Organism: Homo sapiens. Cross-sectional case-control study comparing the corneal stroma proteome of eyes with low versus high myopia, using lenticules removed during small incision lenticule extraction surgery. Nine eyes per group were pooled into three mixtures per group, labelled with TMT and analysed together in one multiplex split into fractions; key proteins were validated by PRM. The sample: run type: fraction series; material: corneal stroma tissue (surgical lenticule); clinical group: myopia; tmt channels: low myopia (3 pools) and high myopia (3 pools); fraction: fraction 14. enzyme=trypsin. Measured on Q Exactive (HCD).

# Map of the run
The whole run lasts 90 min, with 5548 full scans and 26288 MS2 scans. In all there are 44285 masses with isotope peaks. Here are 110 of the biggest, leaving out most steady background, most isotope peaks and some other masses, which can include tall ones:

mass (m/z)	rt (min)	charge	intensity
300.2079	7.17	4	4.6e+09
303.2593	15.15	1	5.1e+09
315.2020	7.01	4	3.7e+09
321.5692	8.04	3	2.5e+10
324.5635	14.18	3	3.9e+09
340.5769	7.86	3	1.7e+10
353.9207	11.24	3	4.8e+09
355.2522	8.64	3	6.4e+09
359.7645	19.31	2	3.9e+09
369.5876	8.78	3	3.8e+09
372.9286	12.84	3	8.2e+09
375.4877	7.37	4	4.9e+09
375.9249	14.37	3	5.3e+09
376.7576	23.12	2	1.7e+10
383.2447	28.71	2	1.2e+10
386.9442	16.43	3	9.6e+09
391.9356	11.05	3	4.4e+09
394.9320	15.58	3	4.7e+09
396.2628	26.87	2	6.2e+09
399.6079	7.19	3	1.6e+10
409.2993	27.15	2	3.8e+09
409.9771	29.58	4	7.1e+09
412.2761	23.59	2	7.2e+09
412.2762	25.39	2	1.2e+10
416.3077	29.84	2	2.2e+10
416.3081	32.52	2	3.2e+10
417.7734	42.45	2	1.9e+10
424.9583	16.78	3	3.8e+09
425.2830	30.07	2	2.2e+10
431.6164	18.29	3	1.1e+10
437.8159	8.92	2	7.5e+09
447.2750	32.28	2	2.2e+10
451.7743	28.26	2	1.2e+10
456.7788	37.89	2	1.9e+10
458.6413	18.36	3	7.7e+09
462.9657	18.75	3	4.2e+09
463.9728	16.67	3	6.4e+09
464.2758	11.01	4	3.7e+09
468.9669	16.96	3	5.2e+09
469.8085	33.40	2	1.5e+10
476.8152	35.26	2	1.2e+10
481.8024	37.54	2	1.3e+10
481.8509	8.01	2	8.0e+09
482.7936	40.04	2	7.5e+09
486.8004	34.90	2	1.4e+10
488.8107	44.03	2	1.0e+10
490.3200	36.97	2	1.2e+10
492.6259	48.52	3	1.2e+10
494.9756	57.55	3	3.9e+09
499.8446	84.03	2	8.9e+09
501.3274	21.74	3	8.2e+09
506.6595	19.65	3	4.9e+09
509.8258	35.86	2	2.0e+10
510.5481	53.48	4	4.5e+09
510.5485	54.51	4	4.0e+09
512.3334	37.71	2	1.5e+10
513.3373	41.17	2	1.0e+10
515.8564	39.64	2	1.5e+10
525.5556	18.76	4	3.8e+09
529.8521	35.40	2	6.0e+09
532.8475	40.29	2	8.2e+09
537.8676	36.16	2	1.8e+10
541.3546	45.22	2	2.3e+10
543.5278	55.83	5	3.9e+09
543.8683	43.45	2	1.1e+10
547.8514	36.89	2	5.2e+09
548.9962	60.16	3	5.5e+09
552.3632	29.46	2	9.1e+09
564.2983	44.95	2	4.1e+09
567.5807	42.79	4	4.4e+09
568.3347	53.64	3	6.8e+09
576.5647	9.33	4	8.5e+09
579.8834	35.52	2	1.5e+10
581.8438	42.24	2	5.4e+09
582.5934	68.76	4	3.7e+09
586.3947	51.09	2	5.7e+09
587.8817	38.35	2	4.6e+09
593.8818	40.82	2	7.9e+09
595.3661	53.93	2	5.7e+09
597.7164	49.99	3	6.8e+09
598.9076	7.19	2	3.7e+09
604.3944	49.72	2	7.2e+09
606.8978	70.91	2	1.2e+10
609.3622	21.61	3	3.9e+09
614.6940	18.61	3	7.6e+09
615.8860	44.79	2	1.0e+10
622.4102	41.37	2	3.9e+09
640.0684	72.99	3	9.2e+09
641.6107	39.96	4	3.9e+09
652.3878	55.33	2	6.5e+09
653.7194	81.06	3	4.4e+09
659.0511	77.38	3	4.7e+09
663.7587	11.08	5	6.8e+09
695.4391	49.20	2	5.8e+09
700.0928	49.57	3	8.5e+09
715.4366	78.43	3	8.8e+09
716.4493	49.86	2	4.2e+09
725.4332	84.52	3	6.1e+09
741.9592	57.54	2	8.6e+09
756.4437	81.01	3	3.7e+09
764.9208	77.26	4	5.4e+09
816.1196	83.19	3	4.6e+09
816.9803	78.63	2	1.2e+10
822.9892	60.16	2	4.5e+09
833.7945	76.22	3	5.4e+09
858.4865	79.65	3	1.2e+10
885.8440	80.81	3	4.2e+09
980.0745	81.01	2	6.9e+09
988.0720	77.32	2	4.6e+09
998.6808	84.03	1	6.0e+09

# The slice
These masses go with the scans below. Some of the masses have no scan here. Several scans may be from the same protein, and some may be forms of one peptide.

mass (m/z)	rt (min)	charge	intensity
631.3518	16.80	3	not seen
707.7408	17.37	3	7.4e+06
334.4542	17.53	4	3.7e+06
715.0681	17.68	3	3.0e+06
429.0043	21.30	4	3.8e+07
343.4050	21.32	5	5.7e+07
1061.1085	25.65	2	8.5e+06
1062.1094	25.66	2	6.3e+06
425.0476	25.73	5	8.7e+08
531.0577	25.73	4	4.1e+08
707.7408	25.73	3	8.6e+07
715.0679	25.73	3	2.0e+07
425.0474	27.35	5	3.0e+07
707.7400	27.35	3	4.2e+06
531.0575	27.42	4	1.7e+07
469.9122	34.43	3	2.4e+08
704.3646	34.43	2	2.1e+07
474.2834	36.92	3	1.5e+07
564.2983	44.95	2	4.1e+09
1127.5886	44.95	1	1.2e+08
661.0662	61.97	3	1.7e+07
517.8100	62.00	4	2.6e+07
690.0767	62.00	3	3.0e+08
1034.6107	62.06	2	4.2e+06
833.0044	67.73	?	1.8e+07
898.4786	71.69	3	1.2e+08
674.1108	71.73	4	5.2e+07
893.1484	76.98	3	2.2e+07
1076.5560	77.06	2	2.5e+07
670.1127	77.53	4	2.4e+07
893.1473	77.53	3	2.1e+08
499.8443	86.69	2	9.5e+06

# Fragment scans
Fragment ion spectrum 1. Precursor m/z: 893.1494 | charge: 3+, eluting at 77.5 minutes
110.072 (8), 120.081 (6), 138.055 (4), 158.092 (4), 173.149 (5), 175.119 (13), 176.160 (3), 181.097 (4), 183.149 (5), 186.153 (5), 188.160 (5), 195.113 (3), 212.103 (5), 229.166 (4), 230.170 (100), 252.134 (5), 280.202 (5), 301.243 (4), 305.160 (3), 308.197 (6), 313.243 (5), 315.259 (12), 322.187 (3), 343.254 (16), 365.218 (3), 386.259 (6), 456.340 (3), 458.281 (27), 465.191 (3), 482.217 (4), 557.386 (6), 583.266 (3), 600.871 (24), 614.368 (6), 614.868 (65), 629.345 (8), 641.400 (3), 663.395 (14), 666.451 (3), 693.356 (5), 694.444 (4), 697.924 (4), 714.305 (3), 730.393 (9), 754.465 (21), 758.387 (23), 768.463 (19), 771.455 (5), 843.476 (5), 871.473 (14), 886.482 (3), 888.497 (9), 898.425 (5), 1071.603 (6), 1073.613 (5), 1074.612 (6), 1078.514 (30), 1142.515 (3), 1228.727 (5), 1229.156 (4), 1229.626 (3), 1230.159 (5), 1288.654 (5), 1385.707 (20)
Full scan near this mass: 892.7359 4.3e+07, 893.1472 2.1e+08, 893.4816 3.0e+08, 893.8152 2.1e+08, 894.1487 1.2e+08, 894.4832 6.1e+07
Fragment assignments:
m/z 175.119: y1
m/z 322.187: y2
m/z 482.217: y3
m/z 583.266: y4
m/z 714.305: y5
m/z 898.425: y7
m/z 1142.515: y9
m/z 343.254: b1
m/z 458.281: b2
m/z 629.345: b4
m/z 758.387: b5
m/z 871.473: b6
m/z 1228.727: b7
m/z 614.868: b7^2
m/z 663.395: b8^2
m/z 768.463: b10^2
m/z 158.092: y1-17
m/z 305.160: y2-17
m/z 465.191: y3-17
m/z 1078.514: y9-64
m/z 1288.654: y11-64
m/z 1385.707: y12-64
m/z 315.259: a1
m/z 730.393: a5
m/z 843.476: a6
m/z 195.113: int. PP
m/z 308.197: int. PPI
m/z 120.081: Imm-F
m/z 230.170: tag ion
Call: [TMT6plex]-LDGNEIK[TMT6plex]PPIPM[Oxidation]ALMTC[Carbamidomethyl]FR [0.99]
Source protein: Keratocan (KERA, O60938)

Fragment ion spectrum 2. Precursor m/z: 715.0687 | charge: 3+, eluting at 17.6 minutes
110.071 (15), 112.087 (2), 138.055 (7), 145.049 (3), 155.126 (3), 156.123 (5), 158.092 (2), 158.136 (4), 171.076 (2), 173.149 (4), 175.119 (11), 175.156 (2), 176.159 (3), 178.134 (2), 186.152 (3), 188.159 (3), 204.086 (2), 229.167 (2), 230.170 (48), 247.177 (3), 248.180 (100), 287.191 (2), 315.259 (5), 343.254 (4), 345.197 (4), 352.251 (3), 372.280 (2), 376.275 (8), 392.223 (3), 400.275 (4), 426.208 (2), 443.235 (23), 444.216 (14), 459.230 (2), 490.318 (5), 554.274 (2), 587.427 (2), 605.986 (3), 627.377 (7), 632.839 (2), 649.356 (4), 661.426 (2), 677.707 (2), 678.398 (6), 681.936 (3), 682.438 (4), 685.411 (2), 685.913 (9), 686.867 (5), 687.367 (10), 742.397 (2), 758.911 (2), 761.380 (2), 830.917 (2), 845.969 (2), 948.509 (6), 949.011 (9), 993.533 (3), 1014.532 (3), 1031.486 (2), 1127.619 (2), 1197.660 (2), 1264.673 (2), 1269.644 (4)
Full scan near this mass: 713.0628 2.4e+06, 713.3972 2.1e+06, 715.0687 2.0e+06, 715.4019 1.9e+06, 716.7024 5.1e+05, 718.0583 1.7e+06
Fragment assignments:
m/z 376.275: y1
m/z 490.318: y2
m/z 627.377: y3
m/z 1014.532: y6
m/z 1127.619: y7
m/z 1264.673: y8
m/z 632.839: y8^2
m/z 343.254: b1
m/z 758.911: b11^2
m/z 315.259: a1
m/z 110.071: Imm-H
m/z 230.170: tag ion
Call: [TMT6plex]-ISAHLQHLHLDHNK[TMT6plex] with a sodium ion in place of a proton (+21.982 Da); the site is not settled [0.40]
Source protein: Keratocan (KERA, O60938), if the peptide is right

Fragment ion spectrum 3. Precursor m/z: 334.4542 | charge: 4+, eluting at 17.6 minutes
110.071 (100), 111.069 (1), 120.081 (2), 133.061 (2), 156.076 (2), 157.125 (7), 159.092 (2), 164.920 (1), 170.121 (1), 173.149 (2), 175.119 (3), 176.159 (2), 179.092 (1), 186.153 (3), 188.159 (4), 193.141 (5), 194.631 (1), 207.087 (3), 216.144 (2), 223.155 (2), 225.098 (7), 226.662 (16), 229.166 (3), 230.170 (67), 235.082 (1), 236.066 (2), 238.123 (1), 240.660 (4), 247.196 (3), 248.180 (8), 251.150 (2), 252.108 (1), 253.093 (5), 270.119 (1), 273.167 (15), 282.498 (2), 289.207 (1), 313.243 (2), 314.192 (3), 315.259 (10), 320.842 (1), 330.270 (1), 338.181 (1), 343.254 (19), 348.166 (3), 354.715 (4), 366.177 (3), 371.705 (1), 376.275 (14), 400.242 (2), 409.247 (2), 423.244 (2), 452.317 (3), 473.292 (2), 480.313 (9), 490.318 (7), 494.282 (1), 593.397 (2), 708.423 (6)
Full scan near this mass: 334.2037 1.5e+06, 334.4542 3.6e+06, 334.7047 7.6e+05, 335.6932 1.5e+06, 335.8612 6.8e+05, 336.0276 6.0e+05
Fragment assignments:
m/z 376.275: y1
m/z 490.318: y2
m/z 314.192: y3^2
m/z 371.705: y4^2
m/z 343.254: b1
m/z 480.313: b2
m/z 240.660: b2^2
m/z 593.397: b3
m/z 708.423: b4
m/z 354.715: b4^2
m/z 423.244: b5^2
m/z 282.498: b5^3
m/z 473.292: y2-17
m/z 315.259: a1
m/z 452.317: a2
m/z 223.155: int. HL-28
m/z 225.098: int. DH-28
m/z 251.150: int. HL
m/z 252.108: int. HN
m/z 253.093: int. DH
m/z 366.177: int. HLD
m/z 110.071: Imm-H
m/z 230.170: tag ion
Call: [TMT6plex]-LHLDHNK[TMT6plex] [0.85]; or [TMT6plex]-LHIDHNK[TMT6plex] [0.10]
Source protein: Keratocan (KERA, O60938) (or a close relative)

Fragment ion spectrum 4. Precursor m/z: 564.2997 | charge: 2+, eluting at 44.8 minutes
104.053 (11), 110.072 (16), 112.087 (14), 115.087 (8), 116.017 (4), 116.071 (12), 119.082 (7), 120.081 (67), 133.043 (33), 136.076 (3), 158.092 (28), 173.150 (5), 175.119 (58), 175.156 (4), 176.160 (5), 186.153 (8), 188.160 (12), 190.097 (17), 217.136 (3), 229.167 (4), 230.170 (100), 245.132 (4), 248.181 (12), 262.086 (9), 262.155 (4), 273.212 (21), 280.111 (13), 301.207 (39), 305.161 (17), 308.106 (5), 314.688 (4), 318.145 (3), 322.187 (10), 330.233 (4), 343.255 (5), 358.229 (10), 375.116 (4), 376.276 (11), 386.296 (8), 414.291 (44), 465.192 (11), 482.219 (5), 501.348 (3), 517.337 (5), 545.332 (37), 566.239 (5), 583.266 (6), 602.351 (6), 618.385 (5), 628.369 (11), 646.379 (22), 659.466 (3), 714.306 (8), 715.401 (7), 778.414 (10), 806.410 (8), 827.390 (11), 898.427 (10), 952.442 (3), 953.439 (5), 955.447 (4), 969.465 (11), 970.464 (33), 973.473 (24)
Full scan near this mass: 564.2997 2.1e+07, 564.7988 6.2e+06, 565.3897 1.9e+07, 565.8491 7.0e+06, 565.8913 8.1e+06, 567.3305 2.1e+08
Compared with scan 1, the neutral mass is about 1549.84 Da lighter. Recurring here: that scan's y1, y2, y3, y4 and y5.
Fragment assignments:
m/z 175.119: y1
m/z 322.187: y2
m/z 482.219: y3
m/z 583.266: y4
m/z 714.306: y5
m/z 827.390: y6
m/z 301.207: b1
m/z 414.291: b2
m/z 545.332: b3
m/z 646.379: b4
m/z 806.410: b5
m/z 158.092: y1-17
m/z 305.161: y2-17
m/z 465.192: y3-17
m/z 566.239: y4-17
m/z 628.369: b4-18
m/z 273.212: a1
m/z 386.296: a2
m/z 517.337: a3
m/z 618.385: a4
m/z 778.414: a5
m/z 217.136: int. LM-28
m/z 245.132: int. LM
m/z 262.086: int. TC[Carbamidomethyl]
m/z 280.111: int. C[Carbamidomethyl]F-28
m/z 308.106: int. C[Carbamidomethyl]F
m/z 104.053: Imm-M
m/z 112.087: Imm-R-17
m/z 120.081: Imm-F
m/z 133.043: Imm-C(cam)
m/z 230.170: tag ion
Call: [TMT6plex]-ALMTC[Carbamidomethyl]FR [0.99]
Source protein: Keratocan (KERA, O60938)

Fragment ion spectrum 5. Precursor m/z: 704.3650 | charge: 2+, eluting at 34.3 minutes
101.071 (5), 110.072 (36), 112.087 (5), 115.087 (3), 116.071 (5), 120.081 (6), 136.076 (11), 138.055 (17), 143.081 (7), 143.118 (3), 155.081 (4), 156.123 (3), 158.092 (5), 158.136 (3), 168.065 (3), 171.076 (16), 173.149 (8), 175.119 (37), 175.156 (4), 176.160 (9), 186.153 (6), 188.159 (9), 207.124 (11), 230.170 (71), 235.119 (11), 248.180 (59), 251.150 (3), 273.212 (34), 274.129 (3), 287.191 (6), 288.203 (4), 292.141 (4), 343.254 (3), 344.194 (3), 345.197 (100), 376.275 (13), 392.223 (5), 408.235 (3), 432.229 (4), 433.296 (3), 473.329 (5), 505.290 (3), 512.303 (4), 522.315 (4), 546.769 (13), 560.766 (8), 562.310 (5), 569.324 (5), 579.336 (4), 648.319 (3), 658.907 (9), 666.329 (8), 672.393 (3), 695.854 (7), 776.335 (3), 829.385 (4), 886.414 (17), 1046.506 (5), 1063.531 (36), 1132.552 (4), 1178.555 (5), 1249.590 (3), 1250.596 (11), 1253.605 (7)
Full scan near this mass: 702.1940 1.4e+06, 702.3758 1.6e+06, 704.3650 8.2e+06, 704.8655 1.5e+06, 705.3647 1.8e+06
Fragment assignments:
m/z 175.119: y1
m/z 288.203: y2
m/z 522.315: y4
m/z 579.336: y5
m/z 1063.531: y9
m/z 345.197: b1
m/z 432.229: b2
m/z 666.329: b4
m/z 829.385: b5
m/z 886.414: b6
m/z 560.766: b8^2
m/z 158.092: y1-17
m/z 408.235: y3-17
m/z 505.290: y4-17
m/z 562.310: y5-17
m/z 1046.506: y9-17
m/z 648.319: b4-18
m/z 695.854: precursor-17^2
m/z 155.081: int. GP
m/z 207.124: int. PH-28
m/z 235.119: int. PH
m/z 251.150: int. HL
m/z 292.141: int. GPH
m/z 110.072: Imm-H
m/z 112.087: Imm-R-17
m/z 120.081: Imm-F
m/z 136.076: Imm-Y
m/z 230.170: tag ion
Call: [TMT6plex]-DSFSYGPHLR [0.99]
Source protein: Keratocan (KERA, O60938)

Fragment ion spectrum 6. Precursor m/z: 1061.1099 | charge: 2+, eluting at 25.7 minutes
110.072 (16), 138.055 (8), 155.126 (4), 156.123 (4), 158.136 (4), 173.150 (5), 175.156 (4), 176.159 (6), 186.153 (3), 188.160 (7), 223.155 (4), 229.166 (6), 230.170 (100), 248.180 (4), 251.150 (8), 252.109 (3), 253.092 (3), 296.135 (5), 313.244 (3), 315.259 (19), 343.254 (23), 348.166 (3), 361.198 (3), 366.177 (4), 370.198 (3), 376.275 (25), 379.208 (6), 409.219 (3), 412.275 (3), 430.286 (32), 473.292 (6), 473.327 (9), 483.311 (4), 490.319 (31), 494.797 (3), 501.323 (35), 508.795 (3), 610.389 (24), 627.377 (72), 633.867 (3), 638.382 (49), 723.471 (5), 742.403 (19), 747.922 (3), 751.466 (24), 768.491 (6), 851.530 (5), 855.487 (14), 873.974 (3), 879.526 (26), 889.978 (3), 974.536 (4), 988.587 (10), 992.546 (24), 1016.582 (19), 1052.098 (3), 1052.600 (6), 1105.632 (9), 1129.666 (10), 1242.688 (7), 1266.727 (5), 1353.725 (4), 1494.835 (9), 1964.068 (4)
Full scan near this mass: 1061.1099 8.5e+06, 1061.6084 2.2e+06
Relative to scan 3, this peptide measures about 786.42 Da heavier. The peaks in common include scan 3's b1, y1 and y2. Moved by the same mass, divided by the ion's charge: that scan's b2 to 1266.727 (b9 here), b2^2 to 633.867 (b9^2 here), b4 to 1494.835 (b11 here), b4^2 to 747.922 (b11^2 here).
Fragment assignments:
m/z 376.275: y1
m/z 490.319: y2
m/z 627.377: y3
m/z 742.403: y4
m/z 855.487: y5
m/z 992.546: y6
m/z 1105.632: y7
m/z 1242.688: y8
m/z 889.978: y13^2
m/z 343.254: b1
m/z 430.286: b2
m/z 501.323: b3
m/z 638.382: b4
m/z 751.466: b5
m/z 879.526: b6
m/z 1016.582: b7
m/z 508.795: b7^2
m/z 1129.666: b8
m/z 1266.727: b9
m/z 633.867: b9^2
m/z 1494.835: b11
m/z 747.922: b11^2
m/z 473.292: y2-17
m/z 974.536: y6-18
m/z 1353.725: y9-17
m/z 412.275: b2-18
m/z 483.311: b3-18
m/z 315.259: a1
m/z 473.327: a3
m/z 610.389: a4
m/z 723.471: a5
m/z 851.530: a6
m/z 988.587: a7
m/z 1052.098: precursor-18^2
m/z 1052.600: precursor-17^2
m/z 223.155: int. HL-28
m/z 251.150: int. HL
m/z 252.109: int. HN
m/z 253.092: int. DH
m/z 296.135: int. SAH
m/z 366.177: int. HLD
m/z 379.208: int. HLQ
m/z 409.219: int. SAHL
m/z 110.072: Imm-H
m/z 230.170: tag ion
Call: [TMT6plex]-ISAHLQHLHLDHNK[TMT6plex] [0.99]
Source protein: Keratocan (KERA, O60938)

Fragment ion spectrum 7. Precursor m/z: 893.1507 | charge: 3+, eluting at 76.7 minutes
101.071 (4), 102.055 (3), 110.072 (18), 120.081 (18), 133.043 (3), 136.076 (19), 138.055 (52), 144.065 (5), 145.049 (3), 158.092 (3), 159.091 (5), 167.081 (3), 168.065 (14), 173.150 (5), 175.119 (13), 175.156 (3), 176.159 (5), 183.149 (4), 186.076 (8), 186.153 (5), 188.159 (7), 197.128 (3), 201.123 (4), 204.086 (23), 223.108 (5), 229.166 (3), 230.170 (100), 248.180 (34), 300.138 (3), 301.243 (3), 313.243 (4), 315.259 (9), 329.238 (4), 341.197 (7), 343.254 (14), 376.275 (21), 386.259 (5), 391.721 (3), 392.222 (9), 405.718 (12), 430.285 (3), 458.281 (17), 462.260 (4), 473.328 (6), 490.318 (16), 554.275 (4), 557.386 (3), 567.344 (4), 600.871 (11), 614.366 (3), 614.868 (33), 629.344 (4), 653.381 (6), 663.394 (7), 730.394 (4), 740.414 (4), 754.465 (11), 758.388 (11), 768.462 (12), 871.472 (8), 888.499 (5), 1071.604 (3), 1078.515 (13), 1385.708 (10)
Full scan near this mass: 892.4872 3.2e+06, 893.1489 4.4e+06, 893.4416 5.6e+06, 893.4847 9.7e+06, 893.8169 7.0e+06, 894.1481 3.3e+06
The same precursor as scan 1. Recurring here: scan 1's b2, b4, b5, b6, b7^2, b8^2, b10^2 and y1.
Fragment assignments:
m/z 175.119: y1
m/z 343.254: b1
m/z 458.281: b2
m/z 629.344: b4
m/z 758.388: b5
m/z 871.472: b6
m/z 614.868: b7^2
m/z 663.394: b8^2
m/z 768.462: b10^2
m/z 158.092: y1-17
m/z 1078.515: y9-64
m/z 1385.708: y12-64
m/z 315.259: a1
m/z 430.285: a2
m/z 730.394: a5
m/z 102.055: Imm-E
m/z 120.081: Imm-F
m/z 133.043: Imm-C(cam)
m/z 230.170: tag ion
Call: [TMT6plex]-LDGNEIK[TMT6plex]PPIPM[Oxidation]ALMTC[Carbamidomethyl]FR [0.55]; or [TMT6plex]-LDGNEIK[TMT6plex]PPIPMALM[Oxidation]TC[Carbamidomethyl]FR [0.40]
Source protein: Keratocan (KERA, O60938)

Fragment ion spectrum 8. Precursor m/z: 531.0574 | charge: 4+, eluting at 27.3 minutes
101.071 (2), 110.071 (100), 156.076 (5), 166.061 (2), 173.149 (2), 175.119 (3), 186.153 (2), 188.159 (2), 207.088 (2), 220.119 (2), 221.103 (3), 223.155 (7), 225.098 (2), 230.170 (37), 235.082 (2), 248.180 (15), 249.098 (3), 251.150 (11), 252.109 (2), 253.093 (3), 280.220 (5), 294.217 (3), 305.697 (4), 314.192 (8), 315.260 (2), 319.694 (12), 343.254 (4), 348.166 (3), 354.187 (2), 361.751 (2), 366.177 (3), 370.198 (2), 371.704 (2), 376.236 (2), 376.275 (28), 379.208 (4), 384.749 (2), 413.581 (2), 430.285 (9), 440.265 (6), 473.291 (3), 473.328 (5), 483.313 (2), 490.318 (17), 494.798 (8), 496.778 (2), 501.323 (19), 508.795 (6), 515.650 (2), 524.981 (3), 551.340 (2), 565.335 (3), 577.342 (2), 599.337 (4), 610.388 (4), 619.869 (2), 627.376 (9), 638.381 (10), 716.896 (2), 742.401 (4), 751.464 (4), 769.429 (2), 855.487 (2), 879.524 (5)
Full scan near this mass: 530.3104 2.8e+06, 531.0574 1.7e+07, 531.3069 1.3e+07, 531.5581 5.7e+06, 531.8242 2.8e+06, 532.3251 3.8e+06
Same neutral mass as scan 6, at another charge, but 2 min later. Recurring here: that scan's b5, b6, b7^2, y1, y2, y3, y4 and y5.
Fragment assignments:
m/z 376.275: y1
m/z 490.318: y2
m/z 627.376: y3
m/z 314.192: y3^2
m/z 742.401: y4
m/z 371.704: y4^2
m/z 855.487: y5
m/z 496.778: y6^2
m/z 343.254: b1
m/z 430.285: b2
m/z 501.323: b3
m/z 638.381: b4
m/z 319.694: b4^2
m/z 751.464: b5
m/z 376.236: b5^2
m/z 879.524: b6
m/z 440.265: b6^2
m/z 508.795: b7^2
m/z 565.335: b8^2
m/z 473.291: y2-17
m/z 483.313: b3-18
m/z 315.260: a1
m/z 473.328: a3
m/z 610.388: a4
m/z 223.155: int. HL-28
m/z 225.098: int. DH-28
m/z 251.150: int. HL
m/z 252.109: int. HN
m/z 253.093: int. DH
m/z 366.177: int. HLD
m/z 379.208: int. HLQ
m/z 101.071: Imm-Q
m/z 110.071: Imm-H
m/z 230.170: tag ion
Call: [TMT6plex]-ISAHLQHLHLDHNK[TMT6plex] [0.99]
Source protein: Keratocan (KERA, O60938)

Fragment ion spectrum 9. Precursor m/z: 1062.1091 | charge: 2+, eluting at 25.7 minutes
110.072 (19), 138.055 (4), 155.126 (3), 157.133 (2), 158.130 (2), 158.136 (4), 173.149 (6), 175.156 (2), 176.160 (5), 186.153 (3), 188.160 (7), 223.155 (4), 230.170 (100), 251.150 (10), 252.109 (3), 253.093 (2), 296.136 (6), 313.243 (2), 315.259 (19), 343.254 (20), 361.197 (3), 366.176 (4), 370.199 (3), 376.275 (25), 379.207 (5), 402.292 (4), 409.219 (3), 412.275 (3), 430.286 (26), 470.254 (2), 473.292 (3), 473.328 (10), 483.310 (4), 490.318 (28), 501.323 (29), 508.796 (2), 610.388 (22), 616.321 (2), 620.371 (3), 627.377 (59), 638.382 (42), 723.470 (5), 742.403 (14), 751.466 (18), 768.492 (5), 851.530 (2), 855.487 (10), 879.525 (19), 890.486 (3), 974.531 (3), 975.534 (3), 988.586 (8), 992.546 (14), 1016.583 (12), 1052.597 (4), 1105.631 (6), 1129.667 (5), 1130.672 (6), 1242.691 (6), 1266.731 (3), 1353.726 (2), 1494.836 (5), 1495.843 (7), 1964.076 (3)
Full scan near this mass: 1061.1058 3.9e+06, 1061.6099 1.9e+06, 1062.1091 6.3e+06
Fragment assignments:
m/z 376.275: y1
m/z 490.318: y2
m/z 627.377: y3
m/z 742.403: y4
m/z 855.487: y5
m/z 992.546: y6
m/z 1105.631: y7
m/z 1242.691: y8
m/z 343.254: b1
m/z 430.286: b2
m/z 501.323: b3
m/z 638.382: b4
m/z 751.466: b5
m/z 879.525: b6
m/z 1016.583: b7
m/z 508.796: b7^2
m/z 1129.667: b8
m/z 1266.731: b9
m/z 1494.836: b11
m/z 473.292: y2-17
m/z 974.531: y6-18
m/z 1353.726: y9-17
m/z 412.275: b2-18
m/z 483.310: b3-18
m/z 620.371: b4-18
m/z 315.259: a1
m/z 402.292: a2
m/z 473.328: a3
m/z 610.388: a4
m/z 723.470: a5
m/z 851.530: a6
m/z 988.586: a7
m/z 1052.597: precursor-17^2
m/z 223.155: int. HL-28
m/z 251.150: int. HL
m/z 252.109: int. HN
m/z 253.093: int. DH
m/z 296.136: int. SAH
m/z 366.176: int. HLD
m/z 379.207: int. HLQ
m/z 409.219: int. SAHL
m/z 110.072: Imm-H
m/z 230.170: tag ion
m/z 975.534: y6-18+i
m/z 1130.672: b8+i
m/z 1495.843: b11+i
Call: [TMT6plex]-ISAHLQHLHLDHNK[TMT6plex] isolated at M+2 [0.99]
Source protein: Keratocan (KERA, O60938)

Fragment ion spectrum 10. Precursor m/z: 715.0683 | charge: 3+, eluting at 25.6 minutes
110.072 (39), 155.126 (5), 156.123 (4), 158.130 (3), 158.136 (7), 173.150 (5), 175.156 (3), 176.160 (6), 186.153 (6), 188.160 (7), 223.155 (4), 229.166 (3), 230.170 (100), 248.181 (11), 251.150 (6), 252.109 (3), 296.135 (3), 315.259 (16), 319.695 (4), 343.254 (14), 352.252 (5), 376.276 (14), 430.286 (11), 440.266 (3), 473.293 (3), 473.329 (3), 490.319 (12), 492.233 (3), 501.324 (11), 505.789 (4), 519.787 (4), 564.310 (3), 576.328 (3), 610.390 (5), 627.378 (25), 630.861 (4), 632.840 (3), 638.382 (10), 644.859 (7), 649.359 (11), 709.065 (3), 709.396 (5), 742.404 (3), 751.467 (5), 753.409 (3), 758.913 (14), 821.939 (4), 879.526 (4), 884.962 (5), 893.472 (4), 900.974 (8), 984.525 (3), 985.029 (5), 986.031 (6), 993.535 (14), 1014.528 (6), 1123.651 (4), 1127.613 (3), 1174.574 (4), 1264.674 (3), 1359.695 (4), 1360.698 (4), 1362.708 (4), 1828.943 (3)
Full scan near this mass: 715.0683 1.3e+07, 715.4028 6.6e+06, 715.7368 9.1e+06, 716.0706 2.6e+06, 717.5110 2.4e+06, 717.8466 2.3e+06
Fragment assignments: nothing assigned
Call: unidentified

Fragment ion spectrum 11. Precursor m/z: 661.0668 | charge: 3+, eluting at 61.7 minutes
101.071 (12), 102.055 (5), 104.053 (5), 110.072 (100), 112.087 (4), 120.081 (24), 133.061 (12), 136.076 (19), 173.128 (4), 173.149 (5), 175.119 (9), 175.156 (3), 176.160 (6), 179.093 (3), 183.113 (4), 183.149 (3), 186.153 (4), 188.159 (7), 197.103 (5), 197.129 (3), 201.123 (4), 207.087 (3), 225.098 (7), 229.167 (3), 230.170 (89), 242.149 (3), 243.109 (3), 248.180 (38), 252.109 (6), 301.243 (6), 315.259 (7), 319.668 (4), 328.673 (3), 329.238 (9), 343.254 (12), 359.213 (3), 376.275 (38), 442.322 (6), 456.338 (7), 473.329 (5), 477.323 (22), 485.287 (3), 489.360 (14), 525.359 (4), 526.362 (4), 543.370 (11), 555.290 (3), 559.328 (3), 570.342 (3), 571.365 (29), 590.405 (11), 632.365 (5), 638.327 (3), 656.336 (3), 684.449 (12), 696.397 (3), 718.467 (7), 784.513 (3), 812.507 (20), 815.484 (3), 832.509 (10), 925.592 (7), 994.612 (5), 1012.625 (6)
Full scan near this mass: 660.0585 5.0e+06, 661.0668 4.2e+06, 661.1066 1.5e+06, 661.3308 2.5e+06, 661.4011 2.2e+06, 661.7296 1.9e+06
Fragment assignments:
m/z 376.275: y1
m/z 477.323: y2
m/z 590.405: y3
m/z 718.467: y4
m/z 832.509: y5
m/z 485.287: y6^2
m/z 343.254: b1
m/z 456.338: b2
m/z 571.365: b3
m/z 684.449: b4
m/z 812.507: b5
m/z 925.592: b6
m/z 1012.625: b7
m/z 632.365: b9^2
m/z 696.397: b10^2
m/z 815.484: y5-17
m/z 994.612: b7-18
m/z 315.259: a1
m/z 543.370: a3
m/z 784.513: a5
m/z 173.128: int. LS-28
m/z 183.113: int. LS-18
m/z 197.103: int. SH-28
m/z 201.123: int. LS
m/z 207.087: int. SH-18
m/z 225.098: int. SH
m/z 242.149: int. LQ
m/z 243.109: int. NQ
m/z 252.109: int. HN
m/z 101.071: Imm-Q
m/z 110.072: Imm-H
m/z 230.170: tag ion
Call: [TMT6plex]-ILDLQLSHNQLTK[TMT6plex] [0.99]
Source protein: Keratocan (KERA, O60938)

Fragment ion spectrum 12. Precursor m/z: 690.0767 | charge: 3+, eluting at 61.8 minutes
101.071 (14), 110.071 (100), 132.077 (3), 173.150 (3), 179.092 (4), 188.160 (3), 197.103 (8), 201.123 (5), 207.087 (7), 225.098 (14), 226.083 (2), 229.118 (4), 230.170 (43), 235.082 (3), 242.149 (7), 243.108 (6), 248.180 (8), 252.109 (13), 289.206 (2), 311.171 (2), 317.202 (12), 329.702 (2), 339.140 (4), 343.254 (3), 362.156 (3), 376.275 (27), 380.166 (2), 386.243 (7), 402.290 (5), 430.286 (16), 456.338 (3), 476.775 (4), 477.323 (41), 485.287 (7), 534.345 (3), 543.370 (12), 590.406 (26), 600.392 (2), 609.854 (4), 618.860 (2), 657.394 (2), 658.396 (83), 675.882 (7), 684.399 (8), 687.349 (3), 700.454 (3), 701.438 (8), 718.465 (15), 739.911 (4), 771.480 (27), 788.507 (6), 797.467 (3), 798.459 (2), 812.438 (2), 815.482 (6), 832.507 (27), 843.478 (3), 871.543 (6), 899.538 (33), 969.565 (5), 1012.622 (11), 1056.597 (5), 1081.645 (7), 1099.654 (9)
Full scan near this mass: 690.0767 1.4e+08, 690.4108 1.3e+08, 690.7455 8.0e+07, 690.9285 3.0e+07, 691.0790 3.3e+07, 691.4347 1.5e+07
Against scan 11, the neutral mass is about 87.03 Da heavier. The two peak together, so the shorter may have broken off the longer in the ion source. Recurring here: that scan's y1, y2, y3, y4, y5 and y6^2. Moved by the same mass: scan 11's b1 to 430.286 (b2 here), b2 to 543.370 (b3 here), b3 to 658.396 (b4 here), b4 to 771.480 (b5 here), b5 to 899.538 (b6 here).
Fragment assignments:
m/z 376.275: y1
m/z 477.323: y2
m/z 590.406: y3
m/z 718.465: y4
m/z 832.507: y5
m/z 969.565: y6
m/z 485.287: y6^2
m/z 1056.597: y7
m/z 317.202: b1
m/z 430.286: b2
m/z 543.370: b3
m/z 658.396: b4
m/z 771.480: b5
m/z 899.538: b6
m/z 1012.622: b7
m/z 1099.654: b8
m/z 618.860: b9^2
m/z 675.882: b10^2
m/z 739.911: b11^2
m/z 700.454: y4-18
m/z 701.438: y4-17
m/z 815.482: y5-17
m/z 476.775: y6-17^2
m/z 1081.645: b8-18
m/z 609.854: b9-18^2
m/z 289.206: a1
m/z 402.290: a2
m/z 871.543: a6
m/z 684.399: precursor-17^3
m/z 197.103: int. SH-28
m/z 201.123: int. LS
m/z 207.087: int. SH-18
m/z 225.098: int. SH
m/z 229.118: int. LD
m/z 242.149: int. LQ
m/z 243.108: int. NQ
m/z 252.109: int. HN
m/z 339.140: int. SHN
m/z 380.166: int. HNQ
m/z 101.071: Imm-Q
m/z 110.071: Imm-H
m/z 230.170: tag ion
Call: [TMT6plex]-SILDLQLSHNQLTK[TMT6plex] [0.99]
Source protein: Keratocan (KERA, O60938)

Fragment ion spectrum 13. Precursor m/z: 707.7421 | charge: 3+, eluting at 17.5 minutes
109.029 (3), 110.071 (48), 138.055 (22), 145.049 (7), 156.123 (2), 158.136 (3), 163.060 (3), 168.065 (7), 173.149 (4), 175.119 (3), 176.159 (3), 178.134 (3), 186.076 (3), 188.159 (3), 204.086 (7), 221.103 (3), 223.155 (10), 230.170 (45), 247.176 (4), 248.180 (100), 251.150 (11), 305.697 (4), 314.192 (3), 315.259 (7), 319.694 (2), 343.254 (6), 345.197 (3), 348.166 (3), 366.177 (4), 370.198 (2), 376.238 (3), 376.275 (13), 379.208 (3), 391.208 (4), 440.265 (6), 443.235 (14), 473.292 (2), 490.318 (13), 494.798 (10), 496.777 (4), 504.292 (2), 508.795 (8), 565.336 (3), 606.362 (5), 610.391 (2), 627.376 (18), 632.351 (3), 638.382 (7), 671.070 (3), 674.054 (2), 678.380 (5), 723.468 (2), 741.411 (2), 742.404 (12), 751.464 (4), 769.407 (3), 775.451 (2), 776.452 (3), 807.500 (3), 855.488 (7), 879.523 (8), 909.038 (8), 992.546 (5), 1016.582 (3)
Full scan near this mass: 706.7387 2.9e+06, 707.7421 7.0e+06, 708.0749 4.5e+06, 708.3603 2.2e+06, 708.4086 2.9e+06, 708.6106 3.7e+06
Same neutral mass as scan 6, at another charge, but 8 min earlier. The peaks in common include scan 6's b7, b7^2, y1, y2, y3, y4, y5 and y6.
Fragment assignments:
m/z 376.275: y1
m/z 490.318: y2
m/z 627.376: y3
m/z 314.192: y3^2
m/z 742.404: y4
m/z 855.488: y5
m/z 992.546: y6
m/z 496.777: y6^2
m/z 343.254: b1
m/z 638.382: b4
m/z 319.694: b4^2
m/z 751.464: b5
m/z 376.238: b5^2
m/z 879.523: b6
m/z 440.265: b6^2
m/z 1016.582: b7
m/z 508.795: b7^2
m/z 565.336: b8^2
m/z 473.292: y2-17
m/z 315.259: a1
m/z 723.468: a5
m/z 366.177: int. HLD
m/z 379.208: int. HLQ
m/z 110.071: Imm-H
m/z 230.170: tag ion
Call: [TMT6plex]-ISAHLQHLHLDHNK[TMT6plex] [0.99]
Source protein: Keratocan (KERA, O60938)

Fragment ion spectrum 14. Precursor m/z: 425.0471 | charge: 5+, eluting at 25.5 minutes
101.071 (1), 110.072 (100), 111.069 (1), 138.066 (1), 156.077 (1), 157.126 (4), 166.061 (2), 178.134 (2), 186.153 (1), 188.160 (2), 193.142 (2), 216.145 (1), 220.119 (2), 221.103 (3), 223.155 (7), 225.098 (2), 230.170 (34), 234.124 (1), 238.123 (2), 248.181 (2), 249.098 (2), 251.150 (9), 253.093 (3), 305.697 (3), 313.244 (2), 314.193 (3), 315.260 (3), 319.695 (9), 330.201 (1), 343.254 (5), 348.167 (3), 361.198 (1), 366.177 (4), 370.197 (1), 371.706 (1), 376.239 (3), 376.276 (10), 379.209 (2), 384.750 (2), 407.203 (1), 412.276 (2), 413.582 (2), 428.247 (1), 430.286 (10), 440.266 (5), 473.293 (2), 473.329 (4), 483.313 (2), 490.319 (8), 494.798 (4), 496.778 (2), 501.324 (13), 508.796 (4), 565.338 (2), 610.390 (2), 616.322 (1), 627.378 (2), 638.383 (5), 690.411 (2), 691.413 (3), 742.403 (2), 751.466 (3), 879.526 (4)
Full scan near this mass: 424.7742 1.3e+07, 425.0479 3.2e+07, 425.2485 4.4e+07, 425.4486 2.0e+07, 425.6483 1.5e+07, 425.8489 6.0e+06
Same neutral mass as scan 8, at another charge, but 2 min earlier. Shared peaks include scan 8's b8^2, y1, y2, y3, y3^2, y4, y4^2 and y6^2.
Fragment assignments:
m/z 376.276: y1
m/z 490.319: y2
m/z 627.378: y3
m/z 314.193: y3^2
m/z 742.403: y4
m/z 371.706: y4^2
m/z 428.247: y5^2
m/z 496.778: y6^2
m/z 343.254: b1
m/z 430.286: b2
m/z 501.324: b3
m/z 638.383: b4
m/z 319.695: b4^2
m/z 751.466: b5
m/z 376.239: b5^2
m/z 879.526: b6
m/z 440.266: b6^2
m/z 508.796: b7^2
m/z 565.338: b8^2
m/z 690.411: b10^2
m/z 473.293: y2-17
m/z 412.276: b2-18
m/z 483.313: b3-18
m/z 315.260: a1
m/z 473.329: a3
m/z 610.390: a4
m/z 223.155: int. HL-28
m/z 225.098: int. DH-28
m/z 251.150: int. HL
m/z 253.093: int. DH
m/z 366.177: int. HLD
m/z 379.209: int. HLQ
m/z 101.071: Imm-Q
m/z 110.072: Imm-H
m/z 230.170: tag ion
Call: [TMT6plex]-ISAHLQHLHLDHNK[TMT6plex] [0.99]
Source protein: Keratocan (KERA, O60938)

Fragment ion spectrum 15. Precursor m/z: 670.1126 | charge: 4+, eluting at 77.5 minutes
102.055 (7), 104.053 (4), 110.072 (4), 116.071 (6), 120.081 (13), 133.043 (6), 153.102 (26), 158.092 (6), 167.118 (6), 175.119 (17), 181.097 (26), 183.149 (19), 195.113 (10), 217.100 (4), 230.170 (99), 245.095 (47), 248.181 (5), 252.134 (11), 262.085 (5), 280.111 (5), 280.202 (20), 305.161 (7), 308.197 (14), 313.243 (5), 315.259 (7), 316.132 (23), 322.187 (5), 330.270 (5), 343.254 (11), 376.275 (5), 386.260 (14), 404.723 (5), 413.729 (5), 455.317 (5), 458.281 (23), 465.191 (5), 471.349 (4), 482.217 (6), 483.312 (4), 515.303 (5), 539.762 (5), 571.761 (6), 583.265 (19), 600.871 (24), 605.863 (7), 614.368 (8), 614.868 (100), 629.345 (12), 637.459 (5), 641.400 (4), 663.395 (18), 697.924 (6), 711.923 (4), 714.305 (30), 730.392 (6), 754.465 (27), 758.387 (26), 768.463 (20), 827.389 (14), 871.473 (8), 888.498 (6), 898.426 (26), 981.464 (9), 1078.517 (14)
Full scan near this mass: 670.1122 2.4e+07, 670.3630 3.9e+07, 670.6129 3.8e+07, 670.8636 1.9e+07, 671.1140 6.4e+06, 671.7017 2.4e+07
The same neutral mass as scan 1, at another charge and at about the same time. Recurring here: that scan's b8^2, b10^2, y1, y2, y3, y4, y5 and y7.
Fragment assignments:
m/z 175.119: y1
m/z 322.187: y2
m/z 482.217: y3
m/z 583.265: y4
m/z 714.305: y5
m/z 827.389: y6
m/z 898.426: y7
m/z 571.761: y9^2
m/z 343.254: b1
m/z 458.281: b2
m/z 515.303: b3
m/z 629.345: b4
m/z 758.387: b5
m/z 871.473: b6
m/z 614.868: b7^2
m/z 663.395: b8^2
m/z 711.923: b9^2
m/z 768.463: b10^2
m/z 158.092: y1-17
m/z 305.161: y2-17
m/z 465.191: y3-17
m/z 981.464: y8-64
m/z 1078.517: y9-64
m/z 539.762: y9-64^2
m/z 605.863: b7-18^2
m/z 315.259: a1
m/z 730.392: a5
m/z 167.118: int. PP-28
m/z 195.113: int. PP
m/z 217.100: int. PM[Oxidation]-28
m/z 245.095: int. PM[Oxidation]
m/z 262.085: int. TC[Carbamidomethyl]
m/z 308.197: int. PPI
m/z 316.132: int. PM[Oxidation]A
m/z 455.317: int. K[TMT6plex]P
m/z 471.349: int. IK[TMT6plex]
m/z 102.055: Imm-E
m/z 104.053: Imm-M
m/z 120.081: Imm-F
m/z 133.043: Imm-C(cam)
m/z 230.170: tag ion
Call: [TMT6plex]-LDGNEIK[TMT6plex]PPIPM[Oxidation]ALMTC[Carbamidomethyl]FR [0.99]
Source protein: Keratocan (KERA, O60938)

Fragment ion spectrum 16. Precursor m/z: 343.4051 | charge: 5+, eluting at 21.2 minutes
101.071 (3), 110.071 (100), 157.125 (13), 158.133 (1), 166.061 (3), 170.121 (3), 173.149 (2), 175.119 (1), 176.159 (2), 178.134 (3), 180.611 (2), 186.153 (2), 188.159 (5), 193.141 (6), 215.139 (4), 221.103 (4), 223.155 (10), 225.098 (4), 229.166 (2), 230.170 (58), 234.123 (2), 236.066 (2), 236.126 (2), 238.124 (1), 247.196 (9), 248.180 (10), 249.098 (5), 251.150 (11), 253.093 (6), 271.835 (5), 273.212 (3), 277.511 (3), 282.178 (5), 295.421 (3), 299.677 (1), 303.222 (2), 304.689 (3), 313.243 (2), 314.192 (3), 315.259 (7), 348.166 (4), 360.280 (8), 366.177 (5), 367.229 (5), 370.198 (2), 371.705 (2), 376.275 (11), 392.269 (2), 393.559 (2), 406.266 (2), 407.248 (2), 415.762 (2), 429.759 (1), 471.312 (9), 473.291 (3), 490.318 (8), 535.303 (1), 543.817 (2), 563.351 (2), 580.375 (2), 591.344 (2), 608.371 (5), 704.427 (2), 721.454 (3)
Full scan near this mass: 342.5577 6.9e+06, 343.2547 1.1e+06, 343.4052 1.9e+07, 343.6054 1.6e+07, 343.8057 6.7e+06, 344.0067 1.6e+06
Against scan 3, this peptide measures about 378.20 Da heavier. Recurring here: that scan's y1, y2, y3^2 and y4^2. Moved by the same mass, divided by the ion's charge: that scan's b1 to 721.454 (b4 here), b2^2 to 429.759 (b5^2 here), b4^2 to 543.817 (b7^2 here).
Fragment assignments:
m/z 376.275: y1
m/z 490.318: y2
m/z 314.192: y3^2
m/z 371.705: y4^2
m/z 471.312: b2
m/z 608.371: b3
m/z 304.689: b3^2
m/z 721.454: b4
m/z 429.759: b5^2
m/z 543.817: b7^2
m/z 473.291: y2-17
m/z 591.344: b3-17
m/z 704.427: b4-17
m/z 535.303: b7-17^2
m/z 315.259: a1
m/z 580.375: a3
m/z 223.155: int. HL-28
m/z 225.098: int. DH-28
m/z 251.150: int. HL
m/z 253.093: int. DH
m/z 366.177: int. HLD
m/z 101.071: Imm-Q
m/z 110.071: Imm-H
m/z 230.170: tag ion
Call: [TMT6plex]-LQHLHLDHNK[TMT6plex] [0.99]
Source protein: Keratocan (KERA, O60938)

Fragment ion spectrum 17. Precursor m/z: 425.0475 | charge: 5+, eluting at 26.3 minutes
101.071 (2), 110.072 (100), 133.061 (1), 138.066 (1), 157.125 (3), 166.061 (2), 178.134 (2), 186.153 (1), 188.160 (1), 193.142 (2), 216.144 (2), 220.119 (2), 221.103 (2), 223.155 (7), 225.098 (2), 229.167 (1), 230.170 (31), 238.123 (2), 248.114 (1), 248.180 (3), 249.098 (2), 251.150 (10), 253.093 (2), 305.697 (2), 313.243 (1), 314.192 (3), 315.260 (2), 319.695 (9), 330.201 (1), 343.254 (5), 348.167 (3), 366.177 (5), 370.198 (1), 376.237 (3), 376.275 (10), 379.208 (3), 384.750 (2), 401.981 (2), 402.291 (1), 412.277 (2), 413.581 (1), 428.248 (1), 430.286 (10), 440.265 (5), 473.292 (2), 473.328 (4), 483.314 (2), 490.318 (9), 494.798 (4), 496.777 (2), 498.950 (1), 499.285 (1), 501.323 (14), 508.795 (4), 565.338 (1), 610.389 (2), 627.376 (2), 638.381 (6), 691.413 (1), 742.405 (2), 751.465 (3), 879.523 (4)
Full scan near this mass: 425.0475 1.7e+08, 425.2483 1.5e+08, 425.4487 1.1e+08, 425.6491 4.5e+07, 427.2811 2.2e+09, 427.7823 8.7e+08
The same neutral mass as scan 8, in a different charge state. Shared peaks include that scan's b7^2, b8^2, y1, y2, y3, y3^2, y4 and y6^2.
Fragment assignments:
m/z 376.275: y1
m/z 490.318: y2
m/z 627.376: y3
m/z 314.192: y3^2
m/z 742.405: y4
m/z 428.248: y5^2
m/z 496.777: y6^2
m/z 343.254: b1
m/z 430.286: b2
m/z 501.323: b3
m/z 638.381: b4
m/z 319.695: b4^2
m/z 751.465: b5
m/z 376.237: b5^2
m/z 879.523: b6
m/z 440.265: b6^2
m/z 508.795: b7^2
m/z 565.338: b8^2
m/z 498.950: b11^3
m/z 473.292: y2-17
m/z 412.277: b2-18
m/z 483.314: b3-18
m/z 315.260: a1
m/z 402.291: a2
m/z 473.328: a3
m/z 610.389: a4
m/z 223.155: int. HL-28
m/z 225.098: int. DH-28
m/z 251.150: int. HL
m/z 253.093: int. DH
m/z 366.177: int. HLD
m/z 379.208: int. HLQ
m/z 101.071: Imm-Q
m/z 110.072: Imm-H
m/z 230.170: tag ion
m/z 499.285: b11^3+i
Call: [TMT6plex]-ISAHLQHLHLDHNK[TMT6plex] [0.99]
Source protein: Keratocan (KERA, O60938)

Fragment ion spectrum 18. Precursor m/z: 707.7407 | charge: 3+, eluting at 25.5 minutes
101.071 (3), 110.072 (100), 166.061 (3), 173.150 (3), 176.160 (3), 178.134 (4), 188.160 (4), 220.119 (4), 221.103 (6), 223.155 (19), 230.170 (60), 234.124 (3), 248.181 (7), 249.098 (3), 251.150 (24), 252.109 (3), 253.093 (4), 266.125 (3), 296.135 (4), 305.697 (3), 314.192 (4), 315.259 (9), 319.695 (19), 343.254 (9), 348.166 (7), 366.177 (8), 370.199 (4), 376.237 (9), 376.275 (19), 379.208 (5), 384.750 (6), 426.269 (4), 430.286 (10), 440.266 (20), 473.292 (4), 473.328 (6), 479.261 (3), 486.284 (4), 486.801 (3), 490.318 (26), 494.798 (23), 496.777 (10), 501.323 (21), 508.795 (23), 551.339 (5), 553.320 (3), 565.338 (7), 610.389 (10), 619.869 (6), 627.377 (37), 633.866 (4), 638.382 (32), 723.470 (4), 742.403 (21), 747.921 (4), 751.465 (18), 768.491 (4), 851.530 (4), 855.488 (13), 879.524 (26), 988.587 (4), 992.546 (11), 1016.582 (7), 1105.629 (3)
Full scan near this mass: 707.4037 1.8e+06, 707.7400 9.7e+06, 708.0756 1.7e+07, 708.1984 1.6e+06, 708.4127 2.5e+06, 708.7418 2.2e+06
The same neutral mass as scan 8, at another charge, but 2 min earlier. Recurring here: scan 8's b8^2, y1, y2, y3, y3^2, y4, y5 and y6^2.
Fragment assignments:
m/z 376.275: y1
m/z 490.318: y2
m/z 627.377: y3
m/z 314.192: y3^2
m/z 742.403: y4
m/z 855.488: y5
m/z 992.546: y6
m/z 496.777: y6^2
m/z 1105.629: y7
m/z 553.320: y7^2
m/z 343.254: b1
m/z 430.286: b2
m/z 501.323: b3
m/z 638.382: b4
m/z 319.695: b4^2
m/z 751.465: b5
m/z 376.237: b5^2
m/z 879.524: b6
m/z 440.266: b6^2
m/z 1016.582: b7
m/z 508.795: b7^2
m/z 565.338: b8^2
m/z 633.866: b9^2
m/z 747.921: b11^2
m/z 473.292: y2-17
m/z 315.259: a1
m/z 473.328: a3
m/z 610.389: a4
m/z 723.470: a5
m/z 851.530: a6
m/z 988.587: a7
m/z 223.155: int. HL-28
m/z 251.150: int. HL
m/z 252.109: int. HN
m/z 253.093: int. DH
m/z 266.125: int. QH
m/z 296.135: int. SAH
m/z 366.177: int. HLD
m/z 379.208: int. HLQ
m/z 479.261: int. LHLD
m/z 101.071: Imm-Q
m/z 110.072: Imm-H
m/z 230.170: tag ion
Call: [TMT6plex]-ISAHLQHLHLDHNK[TMT6plex] [0.99]
Source protein: Keratocan (KERA, O60938)

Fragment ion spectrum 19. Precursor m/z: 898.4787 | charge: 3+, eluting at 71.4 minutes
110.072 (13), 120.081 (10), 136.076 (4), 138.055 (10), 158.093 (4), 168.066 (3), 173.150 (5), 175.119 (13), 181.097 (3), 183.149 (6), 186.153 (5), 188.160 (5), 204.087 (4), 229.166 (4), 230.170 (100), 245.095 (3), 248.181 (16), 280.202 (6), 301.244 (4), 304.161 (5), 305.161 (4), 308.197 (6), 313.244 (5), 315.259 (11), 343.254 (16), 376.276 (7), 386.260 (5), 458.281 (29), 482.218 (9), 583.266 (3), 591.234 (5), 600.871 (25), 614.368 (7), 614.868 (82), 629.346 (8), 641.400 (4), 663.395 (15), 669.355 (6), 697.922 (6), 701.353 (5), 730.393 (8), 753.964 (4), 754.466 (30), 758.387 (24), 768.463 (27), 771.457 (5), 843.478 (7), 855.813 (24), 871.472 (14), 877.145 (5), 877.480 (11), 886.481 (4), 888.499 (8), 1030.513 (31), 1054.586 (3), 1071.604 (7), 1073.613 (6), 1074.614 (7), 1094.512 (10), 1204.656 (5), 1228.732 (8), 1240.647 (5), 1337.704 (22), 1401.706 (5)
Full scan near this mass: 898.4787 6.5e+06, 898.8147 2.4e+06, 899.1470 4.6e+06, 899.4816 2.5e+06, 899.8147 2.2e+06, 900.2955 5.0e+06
Compared with scan 1, the neutral mass is about 15.99 Da heavier. Shared peaks include scan 1's b6, b7, b7^2, b8^2, b10^2, y1, y3 and y4.
Fragment assignments:
m/z 175.119: y1
m/z 482.218: y3
m/z 583.266: y4
m/z 343.254: b1
m/z 458.281: b2
m/z 629.346: b4
m/z 758.387: b5
m/z 871.472: b6
m/z 1228.732: b7
m/z 614.868: b7^2
m/z 663.395: b8^2
m/z 768.463: b10^2
m/z 158.093: y1-17
m/z 305.161: y2-17
m/z 1094.512: y9-64
m/z 1401.706: y12-64
m/z 315.259: a1
m/z 730.393: a5
m/z 843.478: a6
m/z 877.145: precursor-64^3
m/z 308.197: int. PPI
m/z 120.081: Imm-F
m/z 230.170: tag ion
m/z 877.480: precursor-64^3+i
Call: [TMT6plex]-LDGNEIK[TMT6plex]PPIPM[Oxidation]ALM[Oxidation]TC[Carbamidomethyl]FR [0.99]
Source protein: Keratocan (KERA, O60938)

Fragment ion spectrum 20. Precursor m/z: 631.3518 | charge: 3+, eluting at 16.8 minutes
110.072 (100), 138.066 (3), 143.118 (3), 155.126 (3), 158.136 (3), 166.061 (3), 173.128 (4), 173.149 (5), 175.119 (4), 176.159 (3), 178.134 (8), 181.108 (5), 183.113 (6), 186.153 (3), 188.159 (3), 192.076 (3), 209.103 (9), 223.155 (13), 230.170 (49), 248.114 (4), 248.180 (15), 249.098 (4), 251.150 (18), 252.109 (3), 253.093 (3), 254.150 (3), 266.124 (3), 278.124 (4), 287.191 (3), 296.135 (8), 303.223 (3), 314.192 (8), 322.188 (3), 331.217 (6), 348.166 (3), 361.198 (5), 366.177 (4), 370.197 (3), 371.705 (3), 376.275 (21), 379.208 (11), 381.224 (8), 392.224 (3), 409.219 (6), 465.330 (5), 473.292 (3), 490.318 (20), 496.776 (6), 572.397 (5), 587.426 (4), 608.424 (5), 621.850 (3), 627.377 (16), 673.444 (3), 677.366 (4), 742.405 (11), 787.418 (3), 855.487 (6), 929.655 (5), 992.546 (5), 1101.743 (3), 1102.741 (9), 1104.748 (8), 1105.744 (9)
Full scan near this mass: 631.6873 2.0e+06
Compared with scan 14, this peptide measures about 229.17 Da lighter. Recurring here: that scan's y1, y2, y3, y3^2, y4, y4^2 and y6^2. Shifted by that mass: scan 14's b4 to 409.219.
Fragment assignments:
m/z 376.275: y1
m/z 490.318: y2
m/z 627.377: y3
m/z 314.192: y3^2
m/z 742.405: y4
m/z 371.705: y4^2
m/z 855.487: y5
m/z 992.546: y6
m/z 496.776: y6^2
m/z 621.850: y8^2
m/z 409.219: b4
m/z 787.418: b7
m/z 473.292: y2-17
m/z 677.366: y9-17^2
m/z 183.113: b2-18
m/z 254.150: b3-18
m/z 173.128: a2
m/z 381.224: a4
m/z 181.108: int. AH-28
m/z 209.103: int. AH
m/z 223.155: int. HL-28
m/z 251.150: int. HL
m/z 252.109: int. HN
m/z 253.093: int. DH
m/z 266.124: int. QH
m/z 278.124: int. SAH-18
m/z 296.135: int. SAH
m/z 322.188: int. AHL
m/z 366.177: int. HLD
m/z 379.208: int. HLQ
m/z 110.072: Imm-H
m/z 230.170: tag ion
Call: ISAHLQHLHLDHNK[TMT6plex] [0.99]
Source protein: Keratocan (KERA, O60938)

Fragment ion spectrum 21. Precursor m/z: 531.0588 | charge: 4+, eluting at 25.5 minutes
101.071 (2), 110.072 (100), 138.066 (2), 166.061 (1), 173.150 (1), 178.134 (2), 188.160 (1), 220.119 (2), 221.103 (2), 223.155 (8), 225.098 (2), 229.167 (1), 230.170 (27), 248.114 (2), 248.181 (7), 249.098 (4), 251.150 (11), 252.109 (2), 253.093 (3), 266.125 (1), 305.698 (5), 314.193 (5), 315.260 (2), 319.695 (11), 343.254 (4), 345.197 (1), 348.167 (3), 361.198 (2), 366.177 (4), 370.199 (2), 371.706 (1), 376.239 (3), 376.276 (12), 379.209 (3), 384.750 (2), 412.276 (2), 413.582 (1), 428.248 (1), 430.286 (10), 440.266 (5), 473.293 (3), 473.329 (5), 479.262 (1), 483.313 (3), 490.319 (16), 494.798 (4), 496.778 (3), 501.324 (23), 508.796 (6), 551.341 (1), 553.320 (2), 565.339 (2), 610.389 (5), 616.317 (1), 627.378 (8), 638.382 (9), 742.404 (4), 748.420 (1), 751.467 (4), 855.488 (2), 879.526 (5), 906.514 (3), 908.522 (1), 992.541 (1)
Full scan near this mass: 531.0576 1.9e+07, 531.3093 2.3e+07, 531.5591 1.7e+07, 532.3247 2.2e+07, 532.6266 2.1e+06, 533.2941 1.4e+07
The same neutral mass as scan 6, in a different charge state and at about the same time. Shared peaks include that scan's b6, b7^2, y1, y2, y3, y4, y5 and y6.
Fragment assignments:
m/z 376.276: y1
m/z 490.319: y2
m/z 627.378: y3
m/z 314.193: y3^2
m/z 742.404: y4
m/z 371.706: y4^2
m/z 855.488: y5
m/z 428.248: y5^2
m/z 992.541: y6
m/z 496.778: y6^2
m/z 553.320: y7^2
m/z 343.254: b1
m/z 430.286: b2
m/z 501.324: b3
m/z 638.382: b4
m/z 319.695: b4^2
m/z 751.467: b5
m/z 376.239: b5^2
m/z 879.526: b6
m/z 440.266: b6^2
m/z 508.796: b7^2
m/z 565.339: b8^2
m/z 473.293: y2-17
m/z 412.276: b2-18
m/z 483.313: b3-18
m/z 315.260: a1
m/z 473.329: a3
m/z 610.389: a4
m/z 223.155: int. HL-28
m/z 225.098: int. DH-28
m/z 251.150: int. HL
m/z 252.109: int. HN
m/z 253.093: int. DH
m/z 266.125: int. QH
m/z 366.177: int. HLD
m/z 379.209: int. HLQ
m/z 479.262: int. LHLD
m/z 101.071: Imm-Q
m/z 110.072: Imm-H
m/z 230.170: tag ion
Call: [TMT6plex]-ISAHLQHLHLDHNK[TMT6plex] [0.99]
Source protein: Keratocan (KERA, O60938)

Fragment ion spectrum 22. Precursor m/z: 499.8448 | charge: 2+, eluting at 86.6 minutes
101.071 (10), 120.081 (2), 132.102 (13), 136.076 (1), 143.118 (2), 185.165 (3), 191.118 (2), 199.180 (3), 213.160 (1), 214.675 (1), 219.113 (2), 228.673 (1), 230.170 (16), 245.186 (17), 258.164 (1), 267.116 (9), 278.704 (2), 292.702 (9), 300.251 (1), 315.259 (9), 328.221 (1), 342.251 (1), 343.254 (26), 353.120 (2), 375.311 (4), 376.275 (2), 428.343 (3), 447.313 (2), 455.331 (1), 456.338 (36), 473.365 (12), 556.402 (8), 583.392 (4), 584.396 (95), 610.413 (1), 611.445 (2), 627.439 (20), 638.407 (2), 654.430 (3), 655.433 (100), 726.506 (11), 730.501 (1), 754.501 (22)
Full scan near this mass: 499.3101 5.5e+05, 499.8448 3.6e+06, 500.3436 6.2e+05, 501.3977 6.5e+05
Fragment assignments:
m/z 132.102: y1
m/z 245.186: y2
m/z 343.254: b1
m/z 456.338: b2
m/z 584.396: b3
m/z 655.433: b4
m/z 754.501: b5
m/z 638.407: b4-17
m/z 315.259: a1
m/z 428.343: a2
m/z 556.402: a3
m/z 627.439: a4
m/z 726.506: a5
m/z 185.165: int. VI-28
m/z 213.160: int. VI
m/z 101.071: Imm-Q
m/z 230.170: tag ion
Call: [TMT6plex]-LLQAVII [0.95]
Source protein: Keratocan (KERA, O60938) (or a close relative)

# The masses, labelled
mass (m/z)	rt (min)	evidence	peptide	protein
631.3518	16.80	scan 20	ISAHLQHLHLDHNK[TMT6plex]	KERA
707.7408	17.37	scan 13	[TMT6plex]-ISAHLQHLHLDHNK[TMT6plex]	KERA
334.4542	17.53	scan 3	[TMT6plex]-LHLDHNK[TMT6plex]	KERA (or a close relative)
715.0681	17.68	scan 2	[TMT6plex]-ISAHLQHLHLDHNK[TMT6plex] + a sodium ion in place of a proton (+21.982 Da) (site open) (only a guess)	KERA, if the peptide is right
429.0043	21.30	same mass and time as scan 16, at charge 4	[TMT6plex]-LQHLHLDHNK[TMT6plex]	KERA
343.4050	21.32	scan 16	[TMT6plex]-LQHLHLDHNK[TMT6plex]	KERA
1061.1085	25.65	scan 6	[TMT6plex]-ISAHLQHLHLDHNK[TMT6plex]	KERA
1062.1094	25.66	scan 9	[TMT6plex]-ISAHLQHLHLDHNK[TMT6plex] isolated at M+2	KERA
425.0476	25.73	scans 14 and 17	[TMT6plex]-ISAHLQHLHLDHNK[TMT6plex]	KERA
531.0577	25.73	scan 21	[TMT6plex]-ISAHLQHLHLDHNK[TMT6plex]	KERA
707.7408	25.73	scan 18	[TMT6plex]-ISAHLQHLHLDHNK[TMT6plex]	KERA
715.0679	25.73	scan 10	unassigned	-
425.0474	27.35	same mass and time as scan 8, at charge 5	[TMT6plex]-ISAHLQHLHLDHNK[TMT6plex]	KERA
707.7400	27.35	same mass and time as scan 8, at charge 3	[TMT6plex]-ISAHLQHLHLDHNK[TMT6plex]	KERA
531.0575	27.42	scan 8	[TMT6plex]-ISAHLQHLHLDHNK[TMT6plex]	KERA
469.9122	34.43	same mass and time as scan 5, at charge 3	[TMT6plex]-DSFSYGPHLR	KERA
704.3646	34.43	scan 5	[TMT6plex]-DSFSYGPHLR	KERA
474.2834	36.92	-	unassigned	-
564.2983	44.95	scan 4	[TMT6plex]-ALMTC[Carbamidomethyl]FR	KERA
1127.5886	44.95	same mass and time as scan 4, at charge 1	[TMT6plex]-ALMTC[Carbamidomethyl]FR	KERA
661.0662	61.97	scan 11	[TMT6plex]-ILDLQLSHNQLTK[TMT6plex]	KERA
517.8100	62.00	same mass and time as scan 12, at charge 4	[TMT6plex]-SILDLQLSHNQLTK[TMT6plex]	KERA
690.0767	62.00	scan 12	[TMT6plex]-SILDLQLSHNQLTK[TMT6plex]	KERA
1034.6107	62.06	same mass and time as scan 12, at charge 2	[TMT6plex]-SILDLQLSHNQLTK[TMT6plex]	KERA
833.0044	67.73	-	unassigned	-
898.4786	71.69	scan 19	[TMT6plex]-LDGNEIK[TMT6plex]PPIPM[Oxidation]ALM[Oxidation]TC[Carbamidomethyl]FR	KERA
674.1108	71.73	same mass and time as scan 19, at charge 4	[TMT6plex]-LDGNEIK[TMT6plex]PPIPM[Oxidation]ALM[Oxidation]TC[Carbamidomethyl]FR	KERA
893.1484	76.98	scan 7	[TMT6plex]-LDGNEIK[TMT6plex]PPIPM[Oxidation]ALMTC[Carbamidomethyl]FR (site uncertain)	KERA
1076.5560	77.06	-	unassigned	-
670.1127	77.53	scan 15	[TMT6plex]-LDGNEIK[TMT6plex]PPIPM[Oxidation]ALMTC[Carbamidomethyl]FR	KERA
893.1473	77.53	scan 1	[TMT6plex]-LDGNEIK[TMT6plex]PPIPM[Oxidation]ALMTC[Carbamidomethyl]FR	KERA
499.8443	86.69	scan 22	[TMT6plex]-LLQAVII	KERA (or a close relative)

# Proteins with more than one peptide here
- Scans 1, 3, 4, 5, 6, 7, 8, 9, 11, 12, 13, 14, 15, 16, 17, 18, 19, 20, 21 and 22: 9 peptides of Keratocan (KERA, O60938). These scans cover residues 263-276, 280-293, 314-323 and 327-352 of its 352 residues. 2 of the peptides could also come from a close relative. Scan 2 may belong here too.